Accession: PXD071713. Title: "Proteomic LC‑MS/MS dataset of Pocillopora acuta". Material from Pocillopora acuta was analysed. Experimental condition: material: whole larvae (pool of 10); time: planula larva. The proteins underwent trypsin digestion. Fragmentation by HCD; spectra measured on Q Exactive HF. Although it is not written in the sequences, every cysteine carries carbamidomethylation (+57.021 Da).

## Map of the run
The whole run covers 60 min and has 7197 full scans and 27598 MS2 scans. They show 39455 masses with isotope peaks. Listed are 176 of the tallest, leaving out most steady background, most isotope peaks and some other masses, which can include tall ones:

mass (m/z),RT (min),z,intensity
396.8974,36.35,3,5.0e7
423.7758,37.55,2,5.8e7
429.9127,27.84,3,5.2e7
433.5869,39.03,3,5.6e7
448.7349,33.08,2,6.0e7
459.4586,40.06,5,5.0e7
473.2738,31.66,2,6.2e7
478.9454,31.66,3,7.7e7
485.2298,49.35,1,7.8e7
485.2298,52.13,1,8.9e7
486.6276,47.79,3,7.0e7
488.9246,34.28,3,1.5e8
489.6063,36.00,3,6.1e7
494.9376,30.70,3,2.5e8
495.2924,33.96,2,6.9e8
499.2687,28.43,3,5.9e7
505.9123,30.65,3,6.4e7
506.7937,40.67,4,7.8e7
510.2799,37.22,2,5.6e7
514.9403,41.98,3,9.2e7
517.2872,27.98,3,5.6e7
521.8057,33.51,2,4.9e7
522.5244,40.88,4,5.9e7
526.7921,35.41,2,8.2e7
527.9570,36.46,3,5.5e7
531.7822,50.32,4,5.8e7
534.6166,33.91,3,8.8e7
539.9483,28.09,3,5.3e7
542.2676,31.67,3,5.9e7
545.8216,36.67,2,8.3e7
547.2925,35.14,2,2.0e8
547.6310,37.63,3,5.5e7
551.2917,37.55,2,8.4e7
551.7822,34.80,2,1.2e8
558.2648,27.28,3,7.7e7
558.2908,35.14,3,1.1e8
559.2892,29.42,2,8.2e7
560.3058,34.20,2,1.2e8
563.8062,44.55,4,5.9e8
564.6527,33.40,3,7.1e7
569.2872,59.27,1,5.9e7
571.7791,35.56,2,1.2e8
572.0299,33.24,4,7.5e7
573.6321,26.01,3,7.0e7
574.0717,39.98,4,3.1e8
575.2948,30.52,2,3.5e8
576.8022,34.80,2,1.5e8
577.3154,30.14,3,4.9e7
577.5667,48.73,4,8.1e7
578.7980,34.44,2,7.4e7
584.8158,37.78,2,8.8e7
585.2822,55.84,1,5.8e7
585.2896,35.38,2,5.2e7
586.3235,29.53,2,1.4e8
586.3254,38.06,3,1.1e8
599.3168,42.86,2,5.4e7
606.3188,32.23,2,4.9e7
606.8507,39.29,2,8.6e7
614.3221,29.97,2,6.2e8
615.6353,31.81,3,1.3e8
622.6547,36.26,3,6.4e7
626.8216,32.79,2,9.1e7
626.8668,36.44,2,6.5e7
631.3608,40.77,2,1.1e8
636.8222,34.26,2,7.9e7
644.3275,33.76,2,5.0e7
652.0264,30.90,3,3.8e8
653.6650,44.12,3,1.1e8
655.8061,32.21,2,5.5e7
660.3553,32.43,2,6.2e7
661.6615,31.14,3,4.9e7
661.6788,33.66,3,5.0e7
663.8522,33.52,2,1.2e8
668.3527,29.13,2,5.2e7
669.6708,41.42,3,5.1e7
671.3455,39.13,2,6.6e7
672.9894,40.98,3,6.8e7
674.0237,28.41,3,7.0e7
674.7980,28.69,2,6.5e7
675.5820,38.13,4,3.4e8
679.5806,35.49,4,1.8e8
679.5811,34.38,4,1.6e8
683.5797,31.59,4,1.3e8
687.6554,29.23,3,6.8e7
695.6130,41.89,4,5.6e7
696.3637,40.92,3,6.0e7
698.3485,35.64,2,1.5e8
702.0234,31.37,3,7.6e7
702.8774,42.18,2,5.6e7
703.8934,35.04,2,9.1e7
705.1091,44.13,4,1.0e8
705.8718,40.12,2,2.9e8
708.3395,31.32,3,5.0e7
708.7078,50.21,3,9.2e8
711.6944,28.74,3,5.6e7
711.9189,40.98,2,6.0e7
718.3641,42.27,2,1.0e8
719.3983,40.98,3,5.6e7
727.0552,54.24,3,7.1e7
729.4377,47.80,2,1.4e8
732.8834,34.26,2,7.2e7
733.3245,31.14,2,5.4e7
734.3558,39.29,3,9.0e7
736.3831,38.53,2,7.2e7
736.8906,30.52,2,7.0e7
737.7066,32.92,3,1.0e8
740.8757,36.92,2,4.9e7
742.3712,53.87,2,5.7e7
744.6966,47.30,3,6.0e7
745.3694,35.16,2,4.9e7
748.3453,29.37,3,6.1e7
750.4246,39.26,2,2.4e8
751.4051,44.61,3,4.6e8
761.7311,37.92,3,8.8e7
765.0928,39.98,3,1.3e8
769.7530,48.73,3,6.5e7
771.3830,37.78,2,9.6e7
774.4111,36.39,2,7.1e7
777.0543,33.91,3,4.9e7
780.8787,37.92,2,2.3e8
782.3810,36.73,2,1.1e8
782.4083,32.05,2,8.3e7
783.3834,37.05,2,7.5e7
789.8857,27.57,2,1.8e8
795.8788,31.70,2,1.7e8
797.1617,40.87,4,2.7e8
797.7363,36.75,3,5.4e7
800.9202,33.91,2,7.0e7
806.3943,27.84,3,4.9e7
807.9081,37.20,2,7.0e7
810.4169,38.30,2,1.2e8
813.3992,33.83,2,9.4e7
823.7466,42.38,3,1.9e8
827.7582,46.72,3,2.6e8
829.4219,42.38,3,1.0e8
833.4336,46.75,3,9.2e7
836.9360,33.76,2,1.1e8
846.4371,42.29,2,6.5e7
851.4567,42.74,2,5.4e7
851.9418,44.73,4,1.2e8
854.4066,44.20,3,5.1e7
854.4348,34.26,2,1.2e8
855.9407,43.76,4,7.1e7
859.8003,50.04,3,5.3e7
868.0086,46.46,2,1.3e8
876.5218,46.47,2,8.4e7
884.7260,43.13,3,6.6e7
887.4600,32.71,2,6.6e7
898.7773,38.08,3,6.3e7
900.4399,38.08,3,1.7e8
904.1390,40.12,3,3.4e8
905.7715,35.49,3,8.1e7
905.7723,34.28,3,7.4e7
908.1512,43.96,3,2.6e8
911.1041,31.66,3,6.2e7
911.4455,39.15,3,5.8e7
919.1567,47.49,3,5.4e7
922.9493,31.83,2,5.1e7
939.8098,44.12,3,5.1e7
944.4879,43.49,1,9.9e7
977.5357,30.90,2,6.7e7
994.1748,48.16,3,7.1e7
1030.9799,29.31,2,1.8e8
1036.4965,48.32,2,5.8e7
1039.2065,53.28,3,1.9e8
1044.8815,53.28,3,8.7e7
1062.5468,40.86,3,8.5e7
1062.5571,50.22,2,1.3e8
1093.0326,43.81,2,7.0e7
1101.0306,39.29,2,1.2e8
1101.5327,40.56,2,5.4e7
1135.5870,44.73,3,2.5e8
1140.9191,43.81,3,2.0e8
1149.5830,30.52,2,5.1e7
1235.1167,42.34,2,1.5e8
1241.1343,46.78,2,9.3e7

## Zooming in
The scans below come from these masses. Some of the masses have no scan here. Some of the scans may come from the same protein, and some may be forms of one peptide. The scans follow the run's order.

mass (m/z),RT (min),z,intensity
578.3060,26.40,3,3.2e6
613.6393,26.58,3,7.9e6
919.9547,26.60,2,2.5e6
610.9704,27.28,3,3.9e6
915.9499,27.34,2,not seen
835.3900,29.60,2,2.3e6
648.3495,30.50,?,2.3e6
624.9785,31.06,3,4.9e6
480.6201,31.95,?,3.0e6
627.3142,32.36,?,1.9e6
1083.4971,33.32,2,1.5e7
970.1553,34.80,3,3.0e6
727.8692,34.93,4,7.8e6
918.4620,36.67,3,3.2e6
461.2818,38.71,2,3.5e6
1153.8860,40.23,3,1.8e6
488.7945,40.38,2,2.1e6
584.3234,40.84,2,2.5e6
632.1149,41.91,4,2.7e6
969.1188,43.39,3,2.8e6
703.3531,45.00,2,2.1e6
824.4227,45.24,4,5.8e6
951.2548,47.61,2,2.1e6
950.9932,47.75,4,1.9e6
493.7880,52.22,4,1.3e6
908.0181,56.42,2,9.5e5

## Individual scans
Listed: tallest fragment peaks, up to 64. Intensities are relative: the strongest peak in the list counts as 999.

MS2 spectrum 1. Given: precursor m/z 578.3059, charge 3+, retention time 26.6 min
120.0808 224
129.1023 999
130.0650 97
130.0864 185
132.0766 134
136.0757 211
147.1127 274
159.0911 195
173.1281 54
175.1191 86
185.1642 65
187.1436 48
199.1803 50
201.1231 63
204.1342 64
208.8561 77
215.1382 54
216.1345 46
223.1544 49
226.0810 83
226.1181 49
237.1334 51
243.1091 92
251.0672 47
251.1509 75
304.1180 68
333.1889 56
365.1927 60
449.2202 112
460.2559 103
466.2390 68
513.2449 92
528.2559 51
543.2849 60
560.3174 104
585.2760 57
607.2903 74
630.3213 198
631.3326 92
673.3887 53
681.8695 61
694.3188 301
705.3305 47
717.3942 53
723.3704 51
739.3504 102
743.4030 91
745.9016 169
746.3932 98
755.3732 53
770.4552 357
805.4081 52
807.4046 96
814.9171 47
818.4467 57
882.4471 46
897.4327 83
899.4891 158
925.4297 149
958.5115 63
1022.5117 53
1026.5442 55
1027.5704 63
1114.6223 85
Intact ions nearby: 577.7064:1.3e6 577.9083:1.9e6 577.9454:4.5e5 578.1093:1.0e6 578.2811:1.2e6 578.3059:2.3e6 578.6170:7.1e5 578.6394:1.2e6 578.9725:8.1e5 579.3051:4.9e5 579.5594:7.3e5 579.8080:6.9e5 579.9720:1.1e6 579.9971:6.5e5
Proposed sequence: NQGATFSKEPLNLTGR
Estimated probability: 0.99
Other possibilities: none in contention
Protein: Large ribosomal subunit protein eL28 (pdam_00017410, A0A3M6V506, Pocillopora damicornis)
Ion assignments:
120.0808,immonium F
175.1191,y1
226.0810,b2-NH3
243.1091,b2
333.1889,y3
543.2849,y5-NH3
560.3174,y5
673.3887,y6
681.8695,y12 2+
717.3942,y13 2+
745.9016,y14 2+
770.4552,y7
899.4891,y8
1027.5704,y9
1114.6223,y10

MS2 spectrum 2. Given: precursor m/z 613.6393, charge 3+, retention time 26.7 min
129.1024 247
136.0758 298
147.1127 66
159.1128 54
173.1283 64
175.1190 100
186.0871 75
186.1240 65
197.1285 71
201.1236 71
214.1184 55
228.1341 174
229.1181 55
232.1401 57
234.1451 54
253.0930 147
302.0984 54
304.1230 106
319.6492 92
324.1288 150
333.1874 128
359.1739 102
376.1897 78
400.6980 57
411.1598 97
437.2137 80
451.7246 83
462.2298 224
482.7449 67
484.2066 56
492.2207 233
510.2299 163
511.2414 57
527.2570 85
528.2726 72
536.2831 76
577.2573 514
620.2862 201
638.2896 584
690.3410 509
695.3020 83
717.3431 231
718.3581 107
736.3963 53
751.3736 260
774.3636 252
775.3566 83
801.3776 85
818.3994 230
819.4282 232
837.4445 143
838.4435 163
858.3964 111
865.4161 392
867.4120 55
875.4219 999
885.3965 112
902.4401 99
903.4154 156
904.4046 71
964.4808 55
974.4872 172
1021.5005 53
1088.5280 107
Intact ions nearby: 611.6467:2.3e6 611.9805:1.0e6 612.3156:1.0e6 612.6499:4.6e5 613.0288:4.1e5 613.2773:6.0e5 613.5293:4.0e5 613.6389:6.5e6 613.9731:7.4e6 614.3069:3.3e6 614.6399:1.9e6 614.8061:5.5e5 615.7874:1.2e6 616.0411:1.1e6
Proposed sequence: DHASVQLNVGQIDETGR
Estimated probability: 0.99
Other possibilities: none in contention
Protein: 40S ribosomal protein S21 (pdam_00003718, A0A3M6UEI4, Pocillopora damicornis)
Ion assignments:
175.1190,y1
186.0871,GQ internal
186.1240,NV-CO internal
201.1236,ID-CO internal
214.1184,NV internal
228.1341,VQ internal
229.1181,ID internal
232.1401,y2
253.0930,b2
319.6492,b6 2+
324.1288,b3
333.1874,y3
376.1897,b7 2+
400.6980,y7-H2O 2+
411.1598,b4
462.2298,y4
482.7449,b9 2+
492.2207,b5-H2O
510.2299,b5
577.2573,y5
638.2896,b6
690.3410,y6
751.3736,b7
801.3776,y7-NH3
818.3994,y7
858.3964,y8-NH3
865.4161,b8
875.4219,y8
964.4808,b9
974.4872,y9
1021.5005,b10
1088.5280,y10

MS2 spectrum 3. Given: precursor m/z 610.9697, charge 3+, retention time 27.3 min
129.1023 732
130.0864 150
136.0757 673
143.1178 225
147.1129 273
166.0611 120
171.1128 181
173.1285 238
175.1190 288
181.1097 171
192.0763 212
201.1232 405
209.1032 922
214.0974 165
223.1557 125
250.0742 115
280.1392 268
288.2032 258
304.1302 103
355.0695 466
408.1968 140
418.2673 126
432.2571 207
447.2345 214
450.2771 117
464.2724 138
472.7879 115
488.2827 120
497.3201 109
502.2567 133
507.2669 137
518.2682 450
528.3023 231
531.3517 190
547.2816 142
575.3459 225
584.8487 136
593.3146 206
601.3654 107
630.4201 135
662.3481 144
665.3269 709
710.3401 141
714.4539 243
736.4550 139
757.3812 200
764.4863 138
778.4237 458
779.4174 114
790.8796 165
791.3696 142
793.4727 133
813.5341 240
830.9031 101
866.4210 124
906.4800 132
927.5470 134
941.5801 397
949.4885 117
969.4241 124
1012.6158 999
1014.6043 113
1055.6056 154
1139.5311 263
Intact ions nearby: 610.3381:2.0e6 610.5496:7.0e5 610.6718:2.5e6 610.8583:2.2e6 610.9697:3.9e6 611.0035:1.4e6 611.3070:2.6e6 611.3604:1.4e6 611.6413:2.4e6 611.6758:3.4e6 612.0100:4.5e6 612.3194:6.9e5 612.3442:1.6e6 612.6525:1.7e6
Proposed sequence: VAGIDHVGLGSDYDGVTR
Estimated probability: 0.99
Other possibilities: none in contention
Protein: Dipeptidase (pdam_00016720, A0A3M6TMF1, Pocillopora damicornis)
Ion assignments:
136.0757,immonium Y
143.1178,a2
171.1128,b2
175.1190,y1
432.2571,y4
547.2816,y5
593.3146,b6
710.3401,y6
830.9031,y16 2+
866.4210,y17 2+
969.4241,y9
1139.5311,y11
Probably mixed in: LNRLPAAGSGDM[Oxidation]VLATVK (3+, m/z 610.34): y1 147.1129, y4 418.2673, b4 497.3201, y5 531.3517, y6 630.4201, b8 793.4727

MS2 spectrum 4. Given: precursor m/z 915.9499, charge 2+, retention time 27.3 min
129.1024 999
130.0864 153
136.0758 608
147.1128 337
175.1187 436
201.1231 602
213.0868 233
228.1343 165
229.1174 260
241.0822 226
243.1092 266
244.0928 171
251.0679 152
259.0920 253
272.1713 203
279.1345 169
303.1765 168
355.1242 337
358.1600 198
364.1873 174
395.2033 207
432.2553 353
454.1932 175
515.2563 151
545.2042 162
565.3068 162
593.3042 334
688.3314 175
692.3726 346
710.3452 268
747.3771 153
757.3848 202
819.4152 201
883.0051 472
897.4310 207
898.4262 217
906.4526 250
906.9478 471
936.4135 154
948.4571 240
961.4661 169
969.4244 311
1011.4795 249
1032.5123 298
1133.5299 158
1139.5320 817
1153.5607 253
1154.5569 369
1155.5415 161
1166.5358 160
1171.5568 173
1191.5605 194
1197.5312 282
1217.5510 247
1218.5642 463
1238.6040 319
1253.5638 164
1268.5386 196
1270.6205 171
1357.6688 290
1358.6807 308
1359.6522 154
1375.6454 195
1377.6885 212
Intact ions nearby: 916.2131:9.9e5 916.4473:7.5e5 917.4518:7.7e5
Same neutral mass as scan 3, at another charge and at about the same time. The peaks in common include scan 3's b6, y1, y4, y6, y9 and y11.
Proposed sequence: VAGIDHVGLGSDYDGVTR
Estimated probability: 0.90
Other possibilities: none in contention
Protein: Dipeptidase (pdam_00016720, A0A3M6TMF1, Pocillopora damicornis)
Ion assignments:
136.0758,immonium Y
175.1187,y1
228.1343,b3
432.2553,y4
565.3068,a6
593.3042,b6
688.3314,y13 2+
692.3726,b7
710.3452,y6
906.9478,prec-H2O 2+
969.4244,y9
1139.5320,y11
1238.6040,y12
1375.6454,y13

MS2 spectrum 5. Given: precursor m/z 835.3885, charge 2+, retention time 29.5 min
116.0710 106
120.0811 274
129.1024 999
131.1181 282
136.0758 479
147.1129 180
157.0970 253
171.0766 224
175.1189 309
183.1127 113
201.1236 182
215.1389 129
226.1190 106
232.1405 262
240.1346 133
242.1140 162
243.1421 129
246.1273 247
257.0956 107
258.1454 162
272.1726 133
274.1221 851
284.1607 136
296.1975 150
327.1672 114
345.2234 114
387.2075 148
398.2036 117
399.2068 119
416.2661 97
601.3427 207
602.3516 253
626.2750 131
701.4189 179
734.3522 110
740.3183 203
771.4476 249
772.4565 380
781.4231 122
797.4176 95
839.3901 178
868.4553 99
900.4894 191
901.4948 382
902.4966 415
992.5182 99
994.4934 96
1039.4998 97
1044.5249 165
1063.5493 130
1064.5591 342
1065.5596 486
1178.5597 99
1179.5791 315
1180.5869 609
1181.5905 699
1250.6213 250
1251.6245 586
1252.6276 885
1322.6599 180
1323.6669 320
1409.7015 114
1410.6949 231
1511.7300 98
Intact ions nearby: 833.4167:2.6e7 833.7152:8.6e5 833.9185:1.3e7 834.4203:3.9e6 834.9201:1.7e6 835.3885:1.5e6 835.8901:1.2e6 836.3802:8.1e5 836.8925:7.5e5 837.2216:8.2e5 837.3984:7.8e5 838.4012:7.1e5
Proposed sequence: LCIEDSIVNKNYDS
Estimated probability: 0.90
Other possibilities: none in contention
Protein: 40S ribosomal protein S21 (pdam_00003718, A0A3M6UEI4, Pocillopora damicornis)
Ion assignments:
136.0758,immonium Y
246.1273,a2
274.1221,b2
387.2075,b3
626.2750,y5
740.3183,y6
839.3901,y7
1039.4998,y9

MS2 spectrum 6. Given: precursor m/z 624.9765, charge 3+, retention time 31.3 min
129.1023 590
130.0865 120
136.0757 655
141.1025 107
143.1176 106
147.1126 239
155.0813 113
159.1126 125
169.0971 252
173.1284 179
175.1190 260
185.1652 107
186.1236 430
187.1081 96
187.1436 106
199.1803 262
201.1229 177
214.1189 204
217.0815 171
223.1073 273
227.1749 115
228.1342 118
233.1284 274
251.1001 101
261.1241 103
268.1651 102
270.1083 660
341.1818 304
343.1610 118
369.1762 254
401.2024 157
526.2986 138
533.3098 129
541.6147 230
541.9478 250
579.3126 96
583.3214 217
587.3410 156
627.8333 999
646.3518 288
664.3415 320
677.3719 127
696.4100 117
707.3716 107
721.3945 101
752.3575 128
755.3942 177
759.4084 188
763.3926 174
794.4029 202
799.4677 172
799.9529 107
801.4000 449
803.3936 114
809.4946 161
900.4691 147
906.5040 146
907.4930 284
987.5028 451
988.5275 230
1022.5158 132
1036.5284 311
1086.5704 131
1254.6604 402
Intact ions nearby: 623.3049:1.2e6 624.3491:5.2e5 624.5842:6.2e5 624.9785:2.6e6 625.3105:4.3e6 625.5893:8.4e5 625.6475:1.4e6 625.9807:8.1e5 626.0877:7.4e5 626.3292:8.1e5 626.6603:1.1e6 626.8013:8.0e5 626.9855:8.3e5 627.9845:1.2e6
Proposed sequence: YSPGDVPAVSVHFENVR
Estimated probability: 0.99
Other possibilities: none in contention
Protein: Vinculin (pdam_00004077, A0A3M6UC49, Pocillopora damicornis)
Ion assignments:
136.0757,immonium Y
175.1190,y1
223.1073,a2
251.1001,b2
268.1651,VPA internal
270.1083,PGD internal
343.1610,ENV internal
369.1762,PGDV internal
401.2024,y6 2+
541.6147,y15 3+
541.9478,y15 3+ 13C
579.3126,y10 2+
627.8333,y11 2+
664.3415,y5
677.3719,y12 2+
763.3926,y14 2+
801.4000,y6
900.4691,y7
987.5028,y8
1086.5704,y9
1254.6604,y11

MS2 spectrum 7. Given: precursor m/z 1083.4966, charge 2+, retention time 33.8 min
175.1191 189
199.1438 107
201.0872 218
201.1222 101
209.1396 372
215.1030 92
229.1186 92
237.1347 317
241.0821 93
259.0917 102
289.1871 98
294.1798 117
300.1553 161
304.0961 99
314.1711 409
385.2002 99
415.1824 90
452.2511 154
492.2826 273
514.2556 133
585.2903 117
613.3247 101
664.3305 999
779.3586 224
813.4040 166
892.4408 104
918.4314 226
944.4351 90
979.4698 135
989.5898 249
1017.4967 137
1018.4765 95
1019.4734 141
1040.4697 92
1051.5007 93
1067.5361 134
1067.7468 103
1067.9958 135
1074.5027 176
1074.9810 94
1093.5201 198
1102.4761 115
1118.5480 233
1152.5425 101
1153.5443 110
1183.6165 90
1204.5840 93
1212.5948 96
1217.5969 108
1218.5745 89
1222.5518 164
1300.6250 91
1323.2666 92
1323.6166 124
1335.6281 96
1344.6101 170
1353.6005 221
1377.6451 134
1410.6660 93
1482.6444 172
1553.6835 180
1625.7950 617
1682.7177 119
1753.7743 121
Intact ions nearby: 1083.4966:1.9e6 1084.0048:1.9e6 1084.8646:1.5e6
Proposed sequence: VVDVAEAEMENSLDPDYAAK
Estimated probability: 0.99
Other possibilities: none in contention
Protein: Vinculin (pdam_00004077, A0A3M6UC49, Pocillopora damicornis)
Ion assignments:
199.1438,b2
201.1222,y2-NH3
289.1871,y3
300.1553,VAE internal
314.1711,b3
415.1824,DVAE internal
452.2511,y4
613.3247,b6
664.3305,y6
779.3586,y7
813.4040,b8
892.4408,y8
944.4351,b9
979.4698,y9
1074.5027,prec-H2O 2+
1074.9810,prec-NH3 2+
1093.5201,y10
1222.5518,y11
1353.6005,y12
1482.6444,y13
1553.6835,y14
1682.7177,y15
1753.7743,y16

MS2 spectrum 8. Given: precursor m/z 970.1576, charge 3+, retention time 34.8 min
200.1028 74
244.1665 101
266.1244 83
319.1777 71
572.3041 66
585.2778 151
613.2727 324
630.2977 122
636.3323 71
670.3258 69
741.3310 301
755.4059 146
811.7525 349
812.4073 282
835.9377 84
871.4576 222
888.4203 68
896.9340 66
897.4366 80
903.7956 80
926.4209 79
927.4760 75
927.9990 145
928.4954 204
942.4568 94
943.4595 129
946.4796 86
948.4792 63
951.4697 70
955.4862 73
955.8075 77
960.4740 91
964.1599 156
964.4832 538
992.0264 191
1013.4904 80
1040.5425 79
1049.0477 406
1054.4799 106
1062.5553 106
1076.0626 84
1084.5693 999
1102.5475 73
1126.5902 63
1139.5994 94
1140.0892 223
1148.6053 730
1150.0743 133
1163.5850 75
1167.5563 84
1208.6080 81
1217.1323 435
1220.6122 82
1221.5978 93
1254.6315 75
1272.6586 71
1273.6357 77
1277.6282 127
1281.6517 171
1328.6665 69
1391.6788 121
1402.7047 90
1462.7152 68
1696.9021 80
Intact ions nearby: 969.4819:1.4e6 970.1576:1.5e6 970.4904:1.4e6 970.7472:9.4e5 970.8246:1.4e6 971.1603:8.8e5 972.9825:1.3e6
Proposed sequence: AGAFEHQANQIANTAIQLANAGGNTNRR
Estimated probability: 0.90
Other possibilities: none in contention
Protein: Vinculin (pdam_00004077, A0A3M6UC49, Pocillopora damicornis)
Ion assignments:
200.1028,b3
266.1244,HQ internal
572.3041,y11 2+
585.2778,a6
613.2727,b6
636.3323,y12 2+
741.3310,b7
835.9377,y16 2+
871.4576,y17 2+
903.7956,y25 3+
926.4209,b9
927.4760,y26 3+
927.9990,y18 2+
928.4954,y18 2+ 13C
942.4568,y9-NH3
946.4796,y27 3+
964.1599,prec-H2O 3+
964.4832,prec-NH3 3+
992.0264,y19 2+
1013.4904,y10-NH3
1040.5425,y20-NH3 2+
1049.0477,y20 2+
1054.4799,b10
1076.0626,y21-NH3 2+
1084.5693,y21 2+
1139.5994,y22-H2O 2+
1140.0892,y22-NH3 2+
1148.6053,y22 2+
1167.5563,b11
1208.6080,y23-NH3 2+
1217.1323,y23 2+
1254.6315,y12-NH3
1272.6586,y24-H2O 2+
1281.6517,y24 2+

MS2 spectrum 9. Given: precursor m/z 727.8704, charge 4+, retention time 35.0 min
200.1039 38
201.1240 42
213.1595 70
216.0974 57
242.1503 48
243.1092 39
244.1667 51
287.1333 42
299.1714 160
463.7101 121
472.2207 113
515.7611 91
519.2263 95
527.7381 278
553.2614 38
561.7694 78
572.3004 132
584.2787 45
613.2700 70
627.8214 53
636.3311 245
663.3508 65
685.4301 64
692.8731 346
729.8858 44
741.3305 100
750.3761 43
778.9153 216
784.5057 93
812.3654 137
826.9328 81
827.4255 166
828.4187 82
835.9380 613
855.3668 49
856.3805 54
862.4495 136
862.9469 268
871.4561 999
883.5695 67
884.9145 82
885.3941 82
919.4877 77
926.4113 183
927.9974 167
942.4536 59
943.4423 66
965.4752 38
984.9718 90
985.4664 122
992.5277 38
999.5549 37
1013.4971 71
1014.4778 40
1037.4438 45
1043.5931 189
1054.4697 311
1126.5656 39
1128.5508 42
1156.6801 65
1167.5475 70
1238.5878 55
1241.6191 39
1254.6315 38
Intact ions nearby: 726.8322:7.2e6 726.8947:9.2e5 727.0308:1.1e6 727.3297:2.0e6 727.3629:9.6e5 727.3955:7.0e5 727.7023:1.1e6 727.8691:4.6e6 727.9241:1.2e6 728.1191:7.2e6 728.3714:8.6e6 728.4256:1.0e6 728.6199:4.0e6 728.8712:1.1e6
The same neutral mass as scan 8, in a different charge state and at about the same time. Recurring here: that scan's b9, b10, b11, y11 2+, y12 2+, y16 2+, y17 2+ and y18 2+.
Proposed sequence: AGAFEHQANQIANTAIQLANAGGNTNRR
Estimated probability: 0.90
Other possibilities: none in contention
Protein: Vinculin (pdam_00004077, A0A3M6UC49, Pocillopora damicornis)
Ion assignments:
200.1039,b3
216.0974,NT internal
242.1503,QI internal
243.1092,NQ internal
287.1333,ANT internal
299.1714,IAN internal
463.7101,b9 2+
515.7611,y10 2+
519.2263,b10-NH3 2+
527.7381,b10 2+
572.3004,y11 2+
584.2787,b11 2+
613.2700,b6
627.8214,y12-NH3 2+
636.3311,y12 2+
692.8731,y13 2+
741.3305,b7
778.9153,y15 2+
812.3654,b8
826.9328,y16-H2O 2+
827.4255,y8-H2O
835.9380,y16 2+
862.4495,y17-H2O 2+
862.9469,y17-NH3 2+
871.4561,y17 2+
919.4877,y18-NH3 2+
926.4113,b9
927.9974,y18 2+
942.4536,y9-NH3
1037.4438,b10-NH3
1054.4697,b10
1126.5656,y11-NH3
1167.5475,b11
1238.5878,b12
1254.6315,y12-NH3

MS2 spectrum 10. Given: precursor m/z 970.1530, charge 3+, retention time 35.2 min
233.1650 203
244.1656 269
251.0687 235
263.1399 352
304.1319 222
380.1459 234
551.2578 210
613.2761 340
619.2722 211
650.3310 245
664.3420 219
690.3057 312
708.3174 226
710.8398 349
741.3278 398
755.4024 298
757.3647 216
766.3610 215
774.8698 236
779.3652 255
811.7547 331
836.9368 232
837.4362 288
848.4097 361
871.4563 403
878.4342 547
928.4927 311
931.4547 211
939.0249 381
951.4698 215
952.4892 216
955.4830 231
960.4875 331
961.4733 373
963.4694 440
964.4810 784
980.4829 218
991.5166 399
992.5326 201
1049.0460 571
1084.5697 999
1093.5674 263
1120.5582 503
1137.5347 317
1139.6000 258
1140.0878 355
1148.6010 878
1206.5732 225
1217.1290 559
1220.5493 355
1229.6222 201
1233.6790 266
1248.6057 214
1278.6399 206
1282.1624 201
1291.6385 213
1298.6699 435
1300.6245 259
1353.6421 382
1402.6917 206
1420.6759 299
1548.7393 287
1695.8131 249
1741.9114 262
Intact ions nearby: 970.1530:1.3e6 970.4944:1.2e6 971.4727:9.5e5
The same precursor as scan 8 and at about the same time. The peaks in common include that scan's b6, b7, y17 2+, y20 2+, y21 2+, y22 2+ and y23 2+.
Proposed sequence: AGAFEHQANQIANTAIQLANAGGNTNRR
Estimated probability: 0.60
Other possibilities: anything else 0.40
Protein: Vinculin (pdam_00004077, A0A3M6UC49, Pocillopora damicornis), if the peptide is right
Ion assignments:
613.2761,b6
741.3278,b7
757.3647,y7-NH3
871.4563,y17 2+
931.4547,b18-NH3 2+
964.4810,prec-NH3 3+
1049.0460,y20 2+
1084.5697,y21 2+
1139.6000,y22-H2O 2+
1140.0878,y22-NH3 2+
1148.6010,y22 2+
1217.1290,y23 2+
1741.9114,y17

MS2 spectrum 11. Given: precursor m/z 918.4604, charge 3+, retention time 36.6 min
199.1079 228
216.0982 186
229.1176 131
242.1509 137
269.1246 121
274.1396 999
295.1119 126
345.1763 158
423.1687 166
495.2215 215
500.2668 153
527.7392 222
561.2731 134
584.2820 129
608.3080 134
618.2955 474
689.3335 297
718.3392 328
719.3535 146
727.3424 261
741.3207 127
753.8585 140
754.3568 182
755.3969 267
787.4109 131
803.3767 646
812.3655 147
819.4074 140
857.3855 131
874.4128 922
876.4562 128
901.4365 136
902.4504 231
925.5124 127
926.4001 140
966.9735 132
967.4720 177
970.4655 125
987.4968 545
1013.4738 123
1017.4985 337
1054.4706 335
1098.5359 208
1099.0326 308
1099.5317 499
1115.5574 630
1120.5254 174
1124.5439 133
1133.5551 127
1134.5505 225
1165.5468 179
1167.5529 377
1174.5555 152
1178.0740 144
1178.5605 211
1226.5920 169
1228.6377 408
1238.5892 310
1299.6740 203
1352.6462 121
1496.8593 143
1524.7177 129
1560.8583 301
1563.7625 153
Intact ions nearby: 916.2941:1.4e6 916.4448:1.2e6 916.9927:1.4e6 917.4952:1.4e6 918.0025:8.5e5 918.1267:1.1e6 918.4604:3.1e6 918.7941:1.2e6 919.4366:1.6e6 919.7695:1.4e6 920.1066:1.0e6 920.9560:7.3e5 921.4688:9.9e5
Proposed sequence: AGAFEHQANQIANTAIQLANAGGNTNR selected as M+1
Estimated probability: 0.99
Other possibilities: none in contention
Protein: Vinculin (pdam_00004077, A0A3M6UC49, Pocillopora damicornis)
Ion assignments:
216.0982,NT internal
242.1509,QI internal
527.7392,b10 2+
561.2731,y5
584.2820,b11 2+
618.2955,y6
689.3335,y7
718.3392,b14-H2O 2+
727.3424,b14 2+
753.8585,b15-H2O 2+
754.3568,b15-NH3 2+
803.3767,y8
812.3655,b8
819.4074,b16 2+
857.3855,y9-NH3
874.4128,y9
966.9735,b19-NH3 2+
967.4720,b19-NH3 2+ 13C
970.4655,y10-NH3
987.4968,y10
1054.4706,b10
1098.5359,y11-NH3
1099.5317,y11-NH3 13C
1115.5574,y11
1167.5529,b11
1228.6377,y12
1238.5892,b12
1299.6740,y13
1352.6462,b13
1524.7177,b15

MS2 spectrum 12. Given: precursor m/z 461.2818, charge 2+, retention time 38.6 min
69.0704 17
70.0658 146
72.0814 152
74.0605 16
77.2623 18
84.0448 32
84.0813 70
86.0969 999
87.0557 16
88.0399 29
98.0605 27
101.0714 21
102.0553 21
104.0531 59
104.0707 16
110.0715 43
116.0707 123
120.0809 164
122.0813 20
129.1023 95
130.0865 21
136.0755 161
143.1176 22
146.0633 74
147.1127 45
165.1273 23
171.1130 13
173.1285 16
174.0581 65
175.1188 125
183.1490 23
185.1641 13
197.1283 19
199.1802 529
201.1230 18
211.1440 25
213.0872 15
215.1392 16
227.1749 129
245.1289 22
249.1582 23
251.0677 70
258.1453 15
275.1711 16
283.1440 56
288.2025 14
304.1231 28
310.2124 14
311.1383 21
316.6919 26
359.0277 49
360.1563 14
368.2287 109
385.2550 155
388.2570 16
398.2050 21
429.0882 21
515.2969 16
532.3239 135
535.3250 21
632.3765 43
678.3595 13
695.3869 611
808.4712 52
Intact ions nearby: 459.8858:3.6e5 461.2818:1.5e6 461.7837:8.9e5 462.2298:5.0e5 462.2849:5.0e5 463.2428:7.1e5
Proposed sequence: LIYFPLR
Estimated probability: 0.99
Other possibilities: none in contention
Protein: Glutathione transferase (pdam_00021223, A0A3M6TQM7, Pocillopora damicornis)
Ion assignments:
70.0658,immonium P
86.0969,immonium L/I
120.0809,immonium F
136.0755,immonium Y
175.1188,y1
183.1490,PL-CO internal
199.1802,a2
211.1440,PL internal
227.1749,b2
245.1289,FP internal
283.1440,YF-CO internal
288.2025,y2
311.1383,YF internal
368.2287,y3-NH3
385.2550,y3
515.2969,y4-NH3
532.3239,y4
678.3595,y5-NH3
695.3869,y5
808.4712,y6

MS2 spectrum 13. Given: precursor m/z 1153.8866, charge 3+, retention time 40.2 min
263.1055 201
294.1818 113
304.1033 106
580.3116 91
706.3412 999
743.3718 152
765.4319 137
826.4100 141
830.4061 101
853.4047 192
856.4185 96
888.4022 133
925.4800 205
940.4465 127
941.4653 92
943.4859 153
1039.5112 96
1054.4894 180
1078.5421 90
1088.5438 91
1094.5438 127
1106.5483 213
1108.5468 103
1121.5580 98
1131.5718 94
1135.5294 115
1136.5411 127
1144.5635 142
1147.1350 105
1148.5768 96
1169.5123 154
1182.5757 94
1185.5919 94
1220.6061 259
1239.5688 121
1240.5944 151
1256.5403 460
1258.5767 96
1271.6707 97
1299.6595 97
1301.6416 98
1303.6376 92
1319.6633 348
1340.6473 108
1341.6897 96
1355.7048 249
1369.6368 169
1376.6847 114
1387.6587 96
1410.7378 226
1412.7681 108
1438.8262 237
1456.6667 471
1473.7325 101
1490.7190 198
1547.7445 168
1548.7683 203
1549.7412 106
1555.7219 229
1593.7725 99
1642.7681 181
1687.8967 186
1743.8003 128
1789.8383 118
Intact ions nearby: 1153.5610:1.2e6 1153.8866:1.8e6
Proposed sequence: ELTVHYSIYNVGNGPATSVSLSDNSFPADEFK selected as M+1
Estimated probability: 0.99
Other possibilities: none in contention
Protein: Translocon-associated protein subunit beta (pdam_00000167, A0A3M6UWP4, Pocillopora damicornis)
Ion assignments:
294.1818,y2
580.3116,b5
706.3412,y6
743.3718,b6
830.4061,b7
853.4047,y7
925.4800,b8-H2O
940.4465,y8
943.4859,b8
1054.4894,y9
1088.5438,b9-H2O
1106.5483,b9
1169.5123,y10
1220.6061,b10
1256.5403,y11
1258.5767,y24 2+
1301.6416,b11-H2O
1303.6376,b25 2+
1319.6633,b11
1369.6368,y12
1376.6847,b12
1456.6667,y13
1490.7190,b13
1547.7445,b14
1549.7412,y29-NH3 2+
1555.7219,y14
1642.7681,y15
1743.8003,y16

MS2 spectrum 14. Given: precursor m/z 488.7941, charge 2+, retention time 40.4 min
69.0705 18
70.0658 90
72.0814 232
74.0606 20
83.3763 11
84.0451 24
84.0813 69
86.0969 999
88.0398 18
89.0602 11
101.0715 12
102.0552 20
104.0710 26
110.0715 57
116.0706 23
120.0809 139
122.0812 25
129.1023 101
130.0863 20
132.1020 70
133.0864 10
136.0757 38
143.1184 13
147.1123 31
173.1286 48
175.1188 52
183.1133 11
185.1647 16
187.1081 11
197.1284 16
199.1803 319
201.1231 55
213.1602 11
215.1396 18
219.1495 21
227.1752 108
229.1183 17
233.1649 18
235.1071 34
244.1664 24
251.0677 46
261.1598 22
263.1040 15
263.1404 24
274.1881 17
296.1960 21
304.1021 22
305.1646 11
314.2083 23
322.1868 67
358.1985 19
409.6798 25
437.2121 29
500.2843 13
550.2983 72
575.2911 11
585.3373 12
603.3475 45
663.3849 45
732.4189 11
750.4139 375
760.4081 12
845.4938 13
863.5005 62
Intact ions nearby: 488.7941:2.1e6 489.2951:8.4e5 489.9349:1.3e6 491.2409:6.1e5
Proposed sequence: ILSLIDRF
Estimated probability: 0.99
Other possibilities: none in contention
Protein: Beta-catenin-like protein 1 (pdam_00004681, A0A3M6UC99, Pocillopora damicornis)
Ion assignments:
86.0969,immonium L/I
88.0398,immonium D
120.0809,immonium F
173.1286,LS-CO internal
183.1133,LS-H2O internal
199.1803,a2
201.1231,LS internal
227.1752,b2
229.1183,ID internal
296.1960,b3-H2O
305.1646,y2-NH3
314.2083,b3
322.1868,y2
437.2121,y3
550.2983,y4
663.3849,y5
750.4139,y6
845.4938,y7-H2O
863.5005,y7

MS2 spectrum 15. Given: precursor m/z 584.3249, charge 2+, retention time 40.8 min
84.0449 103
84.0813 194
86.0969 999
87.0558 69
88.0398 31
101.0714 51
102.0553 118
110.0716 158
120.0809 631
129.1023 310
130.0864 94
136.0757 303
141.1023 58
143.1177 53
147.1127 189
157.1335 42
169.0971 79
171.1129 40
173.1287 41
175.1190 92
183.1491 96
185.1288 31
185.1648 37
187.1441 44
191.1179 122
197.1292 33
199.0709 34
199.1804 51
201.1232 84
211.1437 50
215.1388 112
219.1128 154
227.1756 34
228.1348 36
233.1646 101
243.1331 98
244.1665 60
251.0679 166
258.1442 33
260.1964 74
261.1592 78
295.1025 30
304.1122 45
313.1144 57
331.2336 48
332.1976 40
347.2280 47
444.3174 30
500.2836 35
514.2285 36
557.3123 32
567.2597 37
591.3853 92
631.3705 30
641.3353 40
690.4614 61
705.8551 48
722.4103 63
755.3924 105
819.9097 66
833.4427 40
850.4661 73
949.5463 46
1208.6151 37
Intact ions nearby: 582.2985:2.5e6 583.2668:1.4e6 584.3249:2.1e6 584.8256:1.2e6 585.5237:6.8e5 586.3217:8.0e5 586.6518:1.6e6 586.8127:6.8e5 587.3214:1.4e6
Proposed sequence: FAVQDFISIK
Estimated probability: 0.99
Other possibilities: none in contention
Protein: mRNA m(6)A methyltransferase (PMEA_00028774, A0AAU9W3K5, Pocillopora meandrina)
Ion assignments:
84.0449,immonium Q-NH3
84.0813,immonium K-NH3
86.0969,immonium L/I
88.0398,immonium D
101.0714,immonium Q
120.0809,immonium F
129.1023,y1-H2O
130.0864,y1-NH3
143.1177,AV-CO internal
147.1127,y1
171.1129,AV internal
173.1287,IS-CO internal
191.1179,a2
201.1232,IS internal
219.1128,b2
228.1348,VQ internal
233.1646,FI-CO internal
260.1964,y2
261.1592,FI internal
347.2280,y3
722.4103,y6
833.4427,y7-NH3
850.4661,y7

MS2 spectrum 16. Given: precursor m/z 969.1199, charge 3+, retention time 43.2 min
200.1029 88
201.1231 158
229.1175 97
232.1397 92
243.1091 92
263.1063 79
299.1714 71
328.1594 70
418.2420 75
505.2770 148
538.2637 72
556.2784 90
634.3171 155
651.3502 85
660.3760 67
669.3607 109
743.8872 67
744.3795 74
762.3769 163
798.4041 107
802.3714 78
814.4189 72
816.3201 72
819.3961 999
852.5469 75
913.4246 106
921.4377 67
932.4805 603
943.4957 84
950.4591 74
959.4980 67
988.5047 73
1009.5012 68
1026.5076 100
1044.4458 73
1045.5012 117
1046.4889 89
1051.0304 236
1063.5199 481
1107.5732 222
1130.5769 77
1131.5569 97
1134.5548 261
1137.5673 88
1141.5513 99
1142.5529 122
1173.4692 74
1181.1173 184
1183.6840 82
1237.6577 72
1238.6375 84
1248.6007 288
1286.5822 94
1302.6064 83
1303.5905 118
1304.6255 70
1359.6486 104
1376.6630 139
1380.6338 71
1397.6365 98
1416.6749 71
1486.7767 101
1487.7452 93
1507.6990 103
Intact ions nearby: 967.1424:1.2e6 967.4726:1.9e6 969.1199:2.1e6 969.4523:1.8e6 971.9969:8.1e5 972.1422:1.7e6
Proposed sequence: EVAQQLEDLNQEMQNAMLGQESSGVR selected as M+1
Estimated probability: 0.70
Other possibilities: EVAQQLEDLN[Deamidated]QEMQNAMLGQESSGVR 0.25
Protein: Vinculin (pdam_00004077, A0A3M6UC49, Pocillopora damicornis)
Ion assignments (first sequence):
200.1029,AQ internal
201.1231,a2
229.1175,b2
243.1091,NQ internal
299.1714,VAQ internal
328.1594,AQQ internal
418.2420,y4
505.2770,y5
538.2637,b5-H2O
556.2784,b5
634.3171,y6
651.3502,b6-H2O
669.3607,b6
762.3769,y7
798.4041,b7
802.3714,y8-NH3
819.3961,y8
913.4246,b8
932.4805,y9
1009.5012,b9-NH3
1026.5076,b9
1045.5012,y10-H2O
1046.4889,y10-NH3
1063.5199,y10
1134.5548,y11
1248.6007,y12
1359.6486,y13-NH3
1376.6630,y13
1380.6338,b12-NH3
1397.6365,b12
1507.6990,y14

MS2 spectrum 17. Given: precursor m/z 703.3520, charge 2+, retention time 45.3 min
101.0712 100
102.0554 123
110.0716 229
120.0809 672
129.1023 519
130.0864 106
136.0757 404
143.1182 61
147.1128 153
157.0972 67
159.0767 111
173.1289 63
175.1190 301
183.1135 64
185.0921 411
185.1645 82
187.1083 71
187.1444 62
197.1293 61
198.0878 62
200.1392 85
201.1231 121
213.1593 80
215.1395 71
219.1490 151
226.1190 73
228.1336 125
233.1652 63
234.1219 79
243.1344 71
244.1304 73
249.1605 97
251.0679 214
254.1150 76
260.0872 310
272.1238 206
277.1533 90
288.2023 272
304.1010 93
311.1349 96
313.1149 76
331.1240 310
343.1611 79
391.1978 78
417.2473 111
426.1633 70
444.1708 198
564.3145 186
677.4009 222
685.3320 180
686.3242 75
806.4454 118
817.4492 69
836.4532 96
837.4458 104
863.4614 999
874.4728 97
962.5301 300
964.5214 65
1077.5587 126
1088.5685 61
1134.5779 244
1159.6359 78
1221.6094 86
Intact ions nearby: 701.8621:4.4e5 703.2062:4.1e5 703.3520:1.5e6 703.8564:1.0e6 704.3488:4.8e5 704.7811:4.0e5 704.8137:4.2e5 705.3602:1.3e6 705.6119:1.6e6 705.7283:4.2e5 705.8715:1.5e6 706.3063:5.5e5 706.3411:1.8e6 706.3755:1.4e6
Proposed sequence: SPSSPSLSSSKGER
Estimated probability: 0.45
Other possibilities: anything else 0.55
Protein: Glucocorticoid-induced transcript 1 protein (pdam_00011655, A0A3M6UDQ3, Pocillopora damicornis), if the peptide is right
Ion assignments:
102.0554,immonium E
157.0972,a2
175.1190,y1
185.0921,b2
244.1304,a3
254.1150,b3-H2O
272.1238,b3
863.4614,y8
1134.5779,y11
1221.6094,y12

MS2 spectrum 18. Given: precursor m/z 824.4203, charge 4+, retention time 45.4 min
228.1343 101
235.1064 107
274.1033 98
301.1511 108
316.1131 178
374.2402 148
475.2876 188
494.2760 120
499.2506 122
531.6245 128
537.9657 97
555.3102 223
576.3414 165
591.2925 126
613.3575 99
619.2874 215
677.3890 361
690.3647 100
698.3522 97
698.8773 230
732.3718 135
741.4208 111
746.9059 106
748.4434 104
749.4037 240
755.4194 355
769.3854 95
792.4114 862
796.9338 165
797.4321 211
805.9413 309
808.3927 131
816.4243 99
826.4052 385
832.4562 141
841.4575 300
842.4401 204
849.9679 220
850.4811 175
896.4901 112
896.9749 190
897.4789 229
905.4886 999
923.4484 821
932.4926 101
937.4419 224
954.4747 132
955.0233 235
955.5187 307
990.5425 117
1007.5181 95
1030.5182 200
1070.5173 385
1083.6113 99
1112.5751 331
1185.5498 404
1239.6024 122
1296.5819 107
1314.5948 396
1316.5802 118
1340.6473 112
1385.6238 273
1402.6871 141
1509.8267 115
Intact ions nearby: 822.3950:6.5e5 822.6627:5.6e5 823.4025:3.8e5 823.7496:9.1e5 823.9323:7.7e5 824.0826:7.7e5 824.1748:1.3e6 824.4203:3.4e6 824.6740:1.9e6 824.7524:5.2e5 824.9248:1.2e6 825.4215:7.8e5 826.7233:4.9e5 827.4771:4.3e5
Proposed sequence: KLEELNDKLQNAITAQVAEDFMDTTTNLK selected as M+1
Estimated probability: 0.99
Other possibilities: none in contention
Protein: Vinculin (pdam_00004077, A0A3M6UC49, Pocillopora damicornis)
Ion assignments:
228.1343,LN internal
301.1511,TAQ internal
316.1131,AED internal
374.2402,y3
475.2876,y4
576.3414,y5
613.3575,b5
677.3890,y6
690.3647,b12-NH3 2+
698.8773,b12 2+
746.9059,b13-NH3 2+
755.4194,b13 2+
792.4114,y7
796.9338,b14-H2O 2+
797.4321,b14-NH3 2+
805.9413,b14 2+
832.4562,b15-H2O 2+
841.4575,b15 2+
896.4901,b16-H2O 2+
896.9749,b16-NH3 2+
897.4789,b16-NH3 2+ 13C
905.4886,b16 2+
923.4484,y8
955.0233,b17 2+
955.5187,b17 2+ 13C
990.5425,b18 2+
1070.5173,y9
1083.6113,b9
1112.5751,b20 2+
1185.5498,y10
1296.5819,y11-H2O
1314.5948,y11
1385.6238,y12
1509.8267,b13

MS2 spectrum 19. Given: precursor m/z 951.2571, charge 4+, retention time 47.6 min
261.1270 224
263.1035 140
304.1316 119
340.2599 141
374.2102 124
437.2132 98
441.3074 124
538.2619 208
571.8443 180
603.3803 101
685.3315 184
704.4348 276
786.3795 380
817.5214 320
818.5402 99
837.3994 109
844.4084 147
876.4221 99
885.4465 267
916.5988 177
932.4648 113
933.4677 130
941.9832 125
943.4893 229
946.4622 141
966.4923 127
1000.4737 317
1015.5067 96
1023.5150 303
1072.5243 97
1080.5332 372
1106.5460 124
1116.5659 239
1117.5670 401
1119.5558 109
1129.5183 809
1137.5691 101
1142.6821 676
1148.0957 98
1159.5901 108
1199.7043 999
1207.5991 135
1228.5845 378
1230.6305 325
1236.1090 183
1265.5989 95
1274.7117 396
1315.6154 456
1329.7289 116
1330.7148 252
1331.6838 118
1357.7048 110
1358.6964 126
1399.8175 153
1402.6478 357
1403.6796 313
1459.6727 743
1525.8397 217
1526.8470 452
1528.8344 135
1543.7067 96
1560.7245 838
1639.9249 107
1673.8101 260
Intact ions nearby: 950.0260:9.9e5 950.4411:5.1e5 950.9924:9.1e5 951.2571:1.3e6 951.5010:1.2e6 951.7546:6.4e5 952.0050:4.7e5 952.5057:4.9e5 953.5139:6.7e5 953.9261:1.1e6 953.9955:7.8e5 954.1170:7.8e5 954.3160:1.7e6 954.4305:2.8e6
Proposed sequence: GSTKQDQVVYTGPVKDDINNLESIGPEVITTLTIR selected as M+1
Estimated probability: 0.90
Other possibilities: none in contention
Protein: Uncharacterized protein (pdam_00008170, A0A3M6TC91, Pocillopora damicornis)
Ion assignments:
374.2102,b4
571.8443,y10 2+
603.3803,y5
704.4348,y6
817.5214,y7
844.4084,b8
916.5988,y8
943.4893,b9
966.4923,b18 2+
1023.5150,b19 2+
1080.5332,b20 2+
1106.5460,b10
1142.6821,y10
1199.7043,y11
1207.5991,b11
1236.1090,b23-H2O 2+
1399.8175,y13

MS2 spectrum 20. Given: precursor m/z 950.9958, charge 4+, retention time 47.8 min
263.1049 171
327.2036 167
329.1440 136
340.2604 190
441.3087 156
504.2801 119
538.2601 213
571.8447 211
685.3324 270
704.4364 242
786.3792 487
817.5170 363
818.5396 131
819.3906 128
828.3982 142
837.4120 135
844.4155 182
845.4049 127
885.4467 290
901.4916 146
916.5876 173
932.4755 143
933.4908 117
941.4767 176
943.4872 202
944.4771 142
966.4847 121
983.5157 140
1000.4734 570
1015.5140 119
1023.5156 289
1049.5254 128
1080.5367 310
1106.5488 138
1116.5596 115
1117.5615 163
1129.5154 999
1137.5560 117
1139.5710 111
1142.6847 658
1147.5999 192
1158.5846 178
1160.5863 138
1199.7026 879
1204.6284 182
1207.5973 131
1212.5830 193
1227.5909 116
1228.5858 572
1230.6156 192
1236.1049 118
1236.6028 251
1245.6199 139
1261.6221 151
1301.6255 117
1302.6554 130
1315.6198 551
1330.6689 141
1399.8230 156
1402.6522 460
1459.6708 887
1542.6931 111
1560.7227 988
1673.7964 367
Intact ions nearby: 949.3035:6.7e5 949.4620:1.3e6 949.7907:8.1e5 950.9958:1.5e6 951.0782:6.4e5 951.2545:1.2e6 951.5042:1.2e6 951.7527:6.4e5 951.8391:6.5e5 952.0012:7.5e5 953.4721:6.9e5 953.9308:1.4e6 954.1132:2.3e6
Proposed sequence: GSTKQDQVVYTGPVKDDINNLESIGPEVITTLTIR
Estimated probability: 0.90
Other possibilities: none in contention
Protein: Uncharacterized protein (pdam_00008170, A0A3M6TC91, Pocillopora damicornis)
Ion assignments:
327.2036,QVV internal
571.8447,y10 2+
704.4364,y6
817.5170,y7
844.4155,b8
916.5876,y8
943.4872,b9
966.4847,b18 2+
1023.5156,b19 2+
1080.5367,b20 2+
1106.5488,b10
1142.6847,y10
1199.7026,y11
1207.5973,b11
1236.1049,b23-H2O 2+
1236.6028,b23-NH3 2+
1399.8230,y13

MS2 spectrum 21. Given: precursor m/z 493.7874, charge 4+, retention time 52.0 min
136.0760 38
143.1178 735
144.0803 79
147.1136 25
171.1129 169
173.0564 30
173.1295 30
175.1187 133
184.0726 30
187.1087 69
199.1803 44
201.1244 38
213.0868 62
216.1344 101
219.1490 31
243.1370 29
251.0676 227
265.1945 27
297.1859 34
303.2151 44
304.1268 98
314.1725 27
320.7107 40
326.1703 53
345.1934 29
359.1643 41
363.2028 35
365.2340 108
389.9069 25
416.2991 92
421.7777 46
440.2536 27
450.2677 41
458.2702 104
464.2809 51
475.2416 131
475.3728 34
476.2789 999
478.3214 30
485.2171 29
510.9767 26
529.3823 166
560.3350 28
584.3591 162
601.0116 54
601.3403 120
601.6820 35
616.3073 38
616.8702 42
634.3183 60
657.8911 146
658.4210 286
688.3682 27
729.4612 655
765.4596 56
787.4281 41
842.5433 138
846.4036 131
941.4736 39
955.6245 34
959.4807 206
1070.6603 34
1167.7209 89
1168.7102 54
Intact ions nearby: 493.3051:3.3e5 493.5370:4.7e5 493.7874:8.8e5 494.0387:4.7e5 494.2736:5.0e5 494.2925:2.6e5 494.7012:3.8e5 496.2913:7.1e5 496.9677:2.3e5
Proposed sequence: GLGDVSKFPDLIAELLKR selected as M+1
Estimated probability: 0.99
Other possibilities: none in contention
Protein: Dipeptidase (pdam_00016720, A0A3M6TMF1, Pocillopora damicornis)
Ion assignments:
143.1178,a2
171.1129,b2
173.0564,GD internal
175.1187,y1
187.1087,VS internal
213.0868,PD internal
216.1344,SK internal
265.1945,y4 2+
303.2151,y2
314.1725,IAE internal
320.7107,y5-H2O 2+
326.1703,PDL internal
345.1934,SKF-H2O internal
363.2028,SKF internal
365.2340,y6 2+
389.9069,y10 3+
416.2991,y3
421.7777,y7 2+
478.3214,y8 2+
529.3823,y4
584.3591,y10 2+
601.0116,y16 3+
601.3403,y16 3+ 13C
657.8911,y11 2+
658.4210,y5
729.4612,y6
765.4596,y13 2+
842.5433,y7
955.6245,y8
1070.6603,y9
1167.7209,y10

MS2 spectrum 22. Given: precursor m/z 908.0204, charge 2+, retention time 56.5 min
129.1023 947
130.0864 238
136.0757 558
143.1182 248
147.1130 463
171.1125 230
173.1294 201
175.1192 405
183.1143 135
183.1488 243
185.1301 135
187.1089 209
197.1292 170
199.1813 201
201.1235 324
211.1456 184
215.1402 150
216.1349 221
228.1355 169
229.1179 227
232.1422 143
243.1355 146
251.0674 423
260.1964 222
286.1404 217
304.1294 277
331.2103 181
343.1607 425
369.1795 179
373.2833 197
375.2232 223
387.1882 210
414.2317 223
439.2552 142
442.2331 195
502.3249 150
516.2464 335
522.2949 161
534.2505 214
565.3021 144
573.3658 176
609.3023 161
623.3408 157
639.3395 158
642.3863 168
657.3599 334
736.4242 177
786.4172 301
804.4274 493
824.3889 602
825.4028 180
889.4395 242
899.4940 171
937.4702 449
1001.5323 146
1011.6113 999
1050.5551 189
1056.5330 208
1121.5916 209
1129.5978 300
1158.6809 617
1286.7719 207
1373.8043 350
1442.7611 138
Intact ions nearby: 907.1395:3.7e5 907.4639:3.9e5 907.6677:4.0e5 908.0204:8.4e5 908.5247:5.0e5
Proposed sequence: GLGDVSKFPDLIAELLK
Estimated probability: 0.99
Other possibilities: none in contention
Protein: Dipeptidase (pdam_00016720, A0A3M6TMF1, Pocillopora damicornis)
Ion assignments:
129.1023,y1-H2O
130.0864,y1-NH3
143.1182,a2
147.1130,y1
171.1125,b2
185.1301,IA internal
187.1089,VS internal
201.1235,DL-CO internal
215.1402,EL-CO internal
216.1349,SK internal
228.1355,b3
229.1179,DL internal
243.1355,EL internal
260.1964,y2
286.1404,LGD internal
343.1607,b4
373.2833,y3
439.2552,PDLI internal
442.2331,b5
502.3249,y4
565.3021,b11 2+
573.3658,y5
639.3395,b7-H2O
657.3599,b7
786.4172,b8-H2O
804.4274,b8
899.4940,prec-NH3 2+
1011.6113,y9
1129.5978,b11
1158.6809,y10
1286.7719,y11
1373.8043,y12
1442.7611,b14

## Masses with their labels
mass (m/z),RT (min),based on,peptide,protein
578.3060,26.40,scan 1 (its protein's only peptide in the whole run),NQGATFSKEPLNLTGR,Large ribosomal subunit protein eL28 (A0A3M6V506) (rests on one peptide)
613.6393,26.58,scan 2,DHASVQLNVGQIDETGR,40S ribosomal protein S21 (A0A3M6UEI4)
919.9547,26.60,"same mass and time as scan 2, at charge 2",DHASVQLNVGQIDETGR,40S ribosomal protein S21 (A0A3M6UEI4)
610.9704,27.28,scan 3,VAGIDHVGLGSDYDGVTR,Dipeptidase (A0A3M6TMF1)
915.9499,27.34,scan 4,VAGIDHVGLGSDYDGVTR,Dipeptidase (A0A3M6TMF1)
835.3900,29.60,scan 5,LCIEDSIVNKNYDS,40S ribosomal protein S21 (A0A3M6UEI4)
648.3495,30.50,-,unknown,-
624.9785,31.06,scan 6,YSPGDVPAVSVHFENVR,Vinculin (A0A3M6UC49)
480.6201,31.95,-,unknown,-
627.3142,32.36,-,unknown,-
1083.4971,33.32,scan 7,VVDVAEAEMENSLDPDYAAK,Vinculin (A0A3M6UC49)
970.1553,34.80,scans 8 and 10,AGAFEHQANQIANTAIQLANAGGNTNRR,Vinculin (A0A3M6UC49)
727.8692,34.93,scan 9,AGAFEHQANQIANTAIQLANAGGNTNRR,Vinculin (A0A3M6UC49)
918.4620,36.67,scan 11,AGAFEHQANQIANTAIQLANAGGNTNR selected as M+1,Vinculin (A0A3M6UC49)
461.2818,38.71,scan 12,LIYFPLR,Glutathione transferase (A0A3M6TQM7)
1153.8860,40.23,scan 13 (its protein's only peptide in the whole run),ELTVHYSIYNVGNGPATSVSLSDNSFPADEFK selected as M+1,Translocon-associated protein subunit beta (A0A3M6UWP4) (rests on one peptide)
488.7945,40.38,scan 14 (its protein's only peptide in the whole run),ILSLIDRF,Beta-catenin-like protein 1 (A0A3M6UC99) (rests on one peptide)
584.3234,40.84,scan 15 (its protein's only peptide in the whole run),FAVQDFISIK,mRNA m(6)A methyltransferase (A0AAU9W3K5) (rests on one peptide)
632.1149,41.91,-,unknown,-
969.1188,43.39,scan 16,EVAQQLEDLNQEMQNAMLGQESSGVR selected as M+1 (uncertain),Vinculin (A0A3M6UC49)
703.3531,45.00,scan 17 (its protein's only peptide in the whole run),SPSSPSLSSSKGER (only a guess),"Glucocorticoid-induced transcript 1 protein (A0A3M6UDQ3), if the peptide is right (rests on one peptide)"
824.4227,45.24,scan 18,KLEELNDKLQNAITAQVAEDFMDTTTNLK selected as M+1,Vinculin (A0A3M6UC49)
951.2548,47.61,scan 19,GSTKQDQVVYTGPVKDDINNLESIGPEVITTLTIR selected as M+1,Uncharacterized protein (A0A3M6TC91)
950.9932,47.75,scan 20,GSTKQDQVVYTGPVKDDINNLESIGPEVITTLTIR,Uncharacterized protein (A0A3M6TC91)
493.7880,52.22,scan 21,GLGDVSKFPDLIAELLKR selected as M+1,Dipeptidase (A0A3M6TMF1)
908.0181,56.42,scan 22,GLGDVSKFPDLIAELLK,Dipeptidase (A0A3M6TMF1)

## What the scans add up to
- Scans 2 and 5: 2 peptides of 40S ribosomal protein S21 (pdam_00003718, A0A3M6UEI4, Pocillopora damicornis). These scans cover residues 28-44 and 71-84 of its 84 residues.
- Scans 3, 4, 21 and 22: 3 peptides of Dipeptidase (pdam_00016720, A0A3M6TMF1, Pocillopora damicornis). These scans cover residues 322-339 and 343-360 of its 433 residues.
- Scans 6, 7, 8, 9, 11, 16 and 18: 6 peptides of Vinculin (pdam_00004077, A0A3M6UC49, Pocillopora damicornis). These scans cover residues 353-378, 470-498, 521-548, 580-596 and 660-679 of its 931 residues. Scan 10 may belong here too.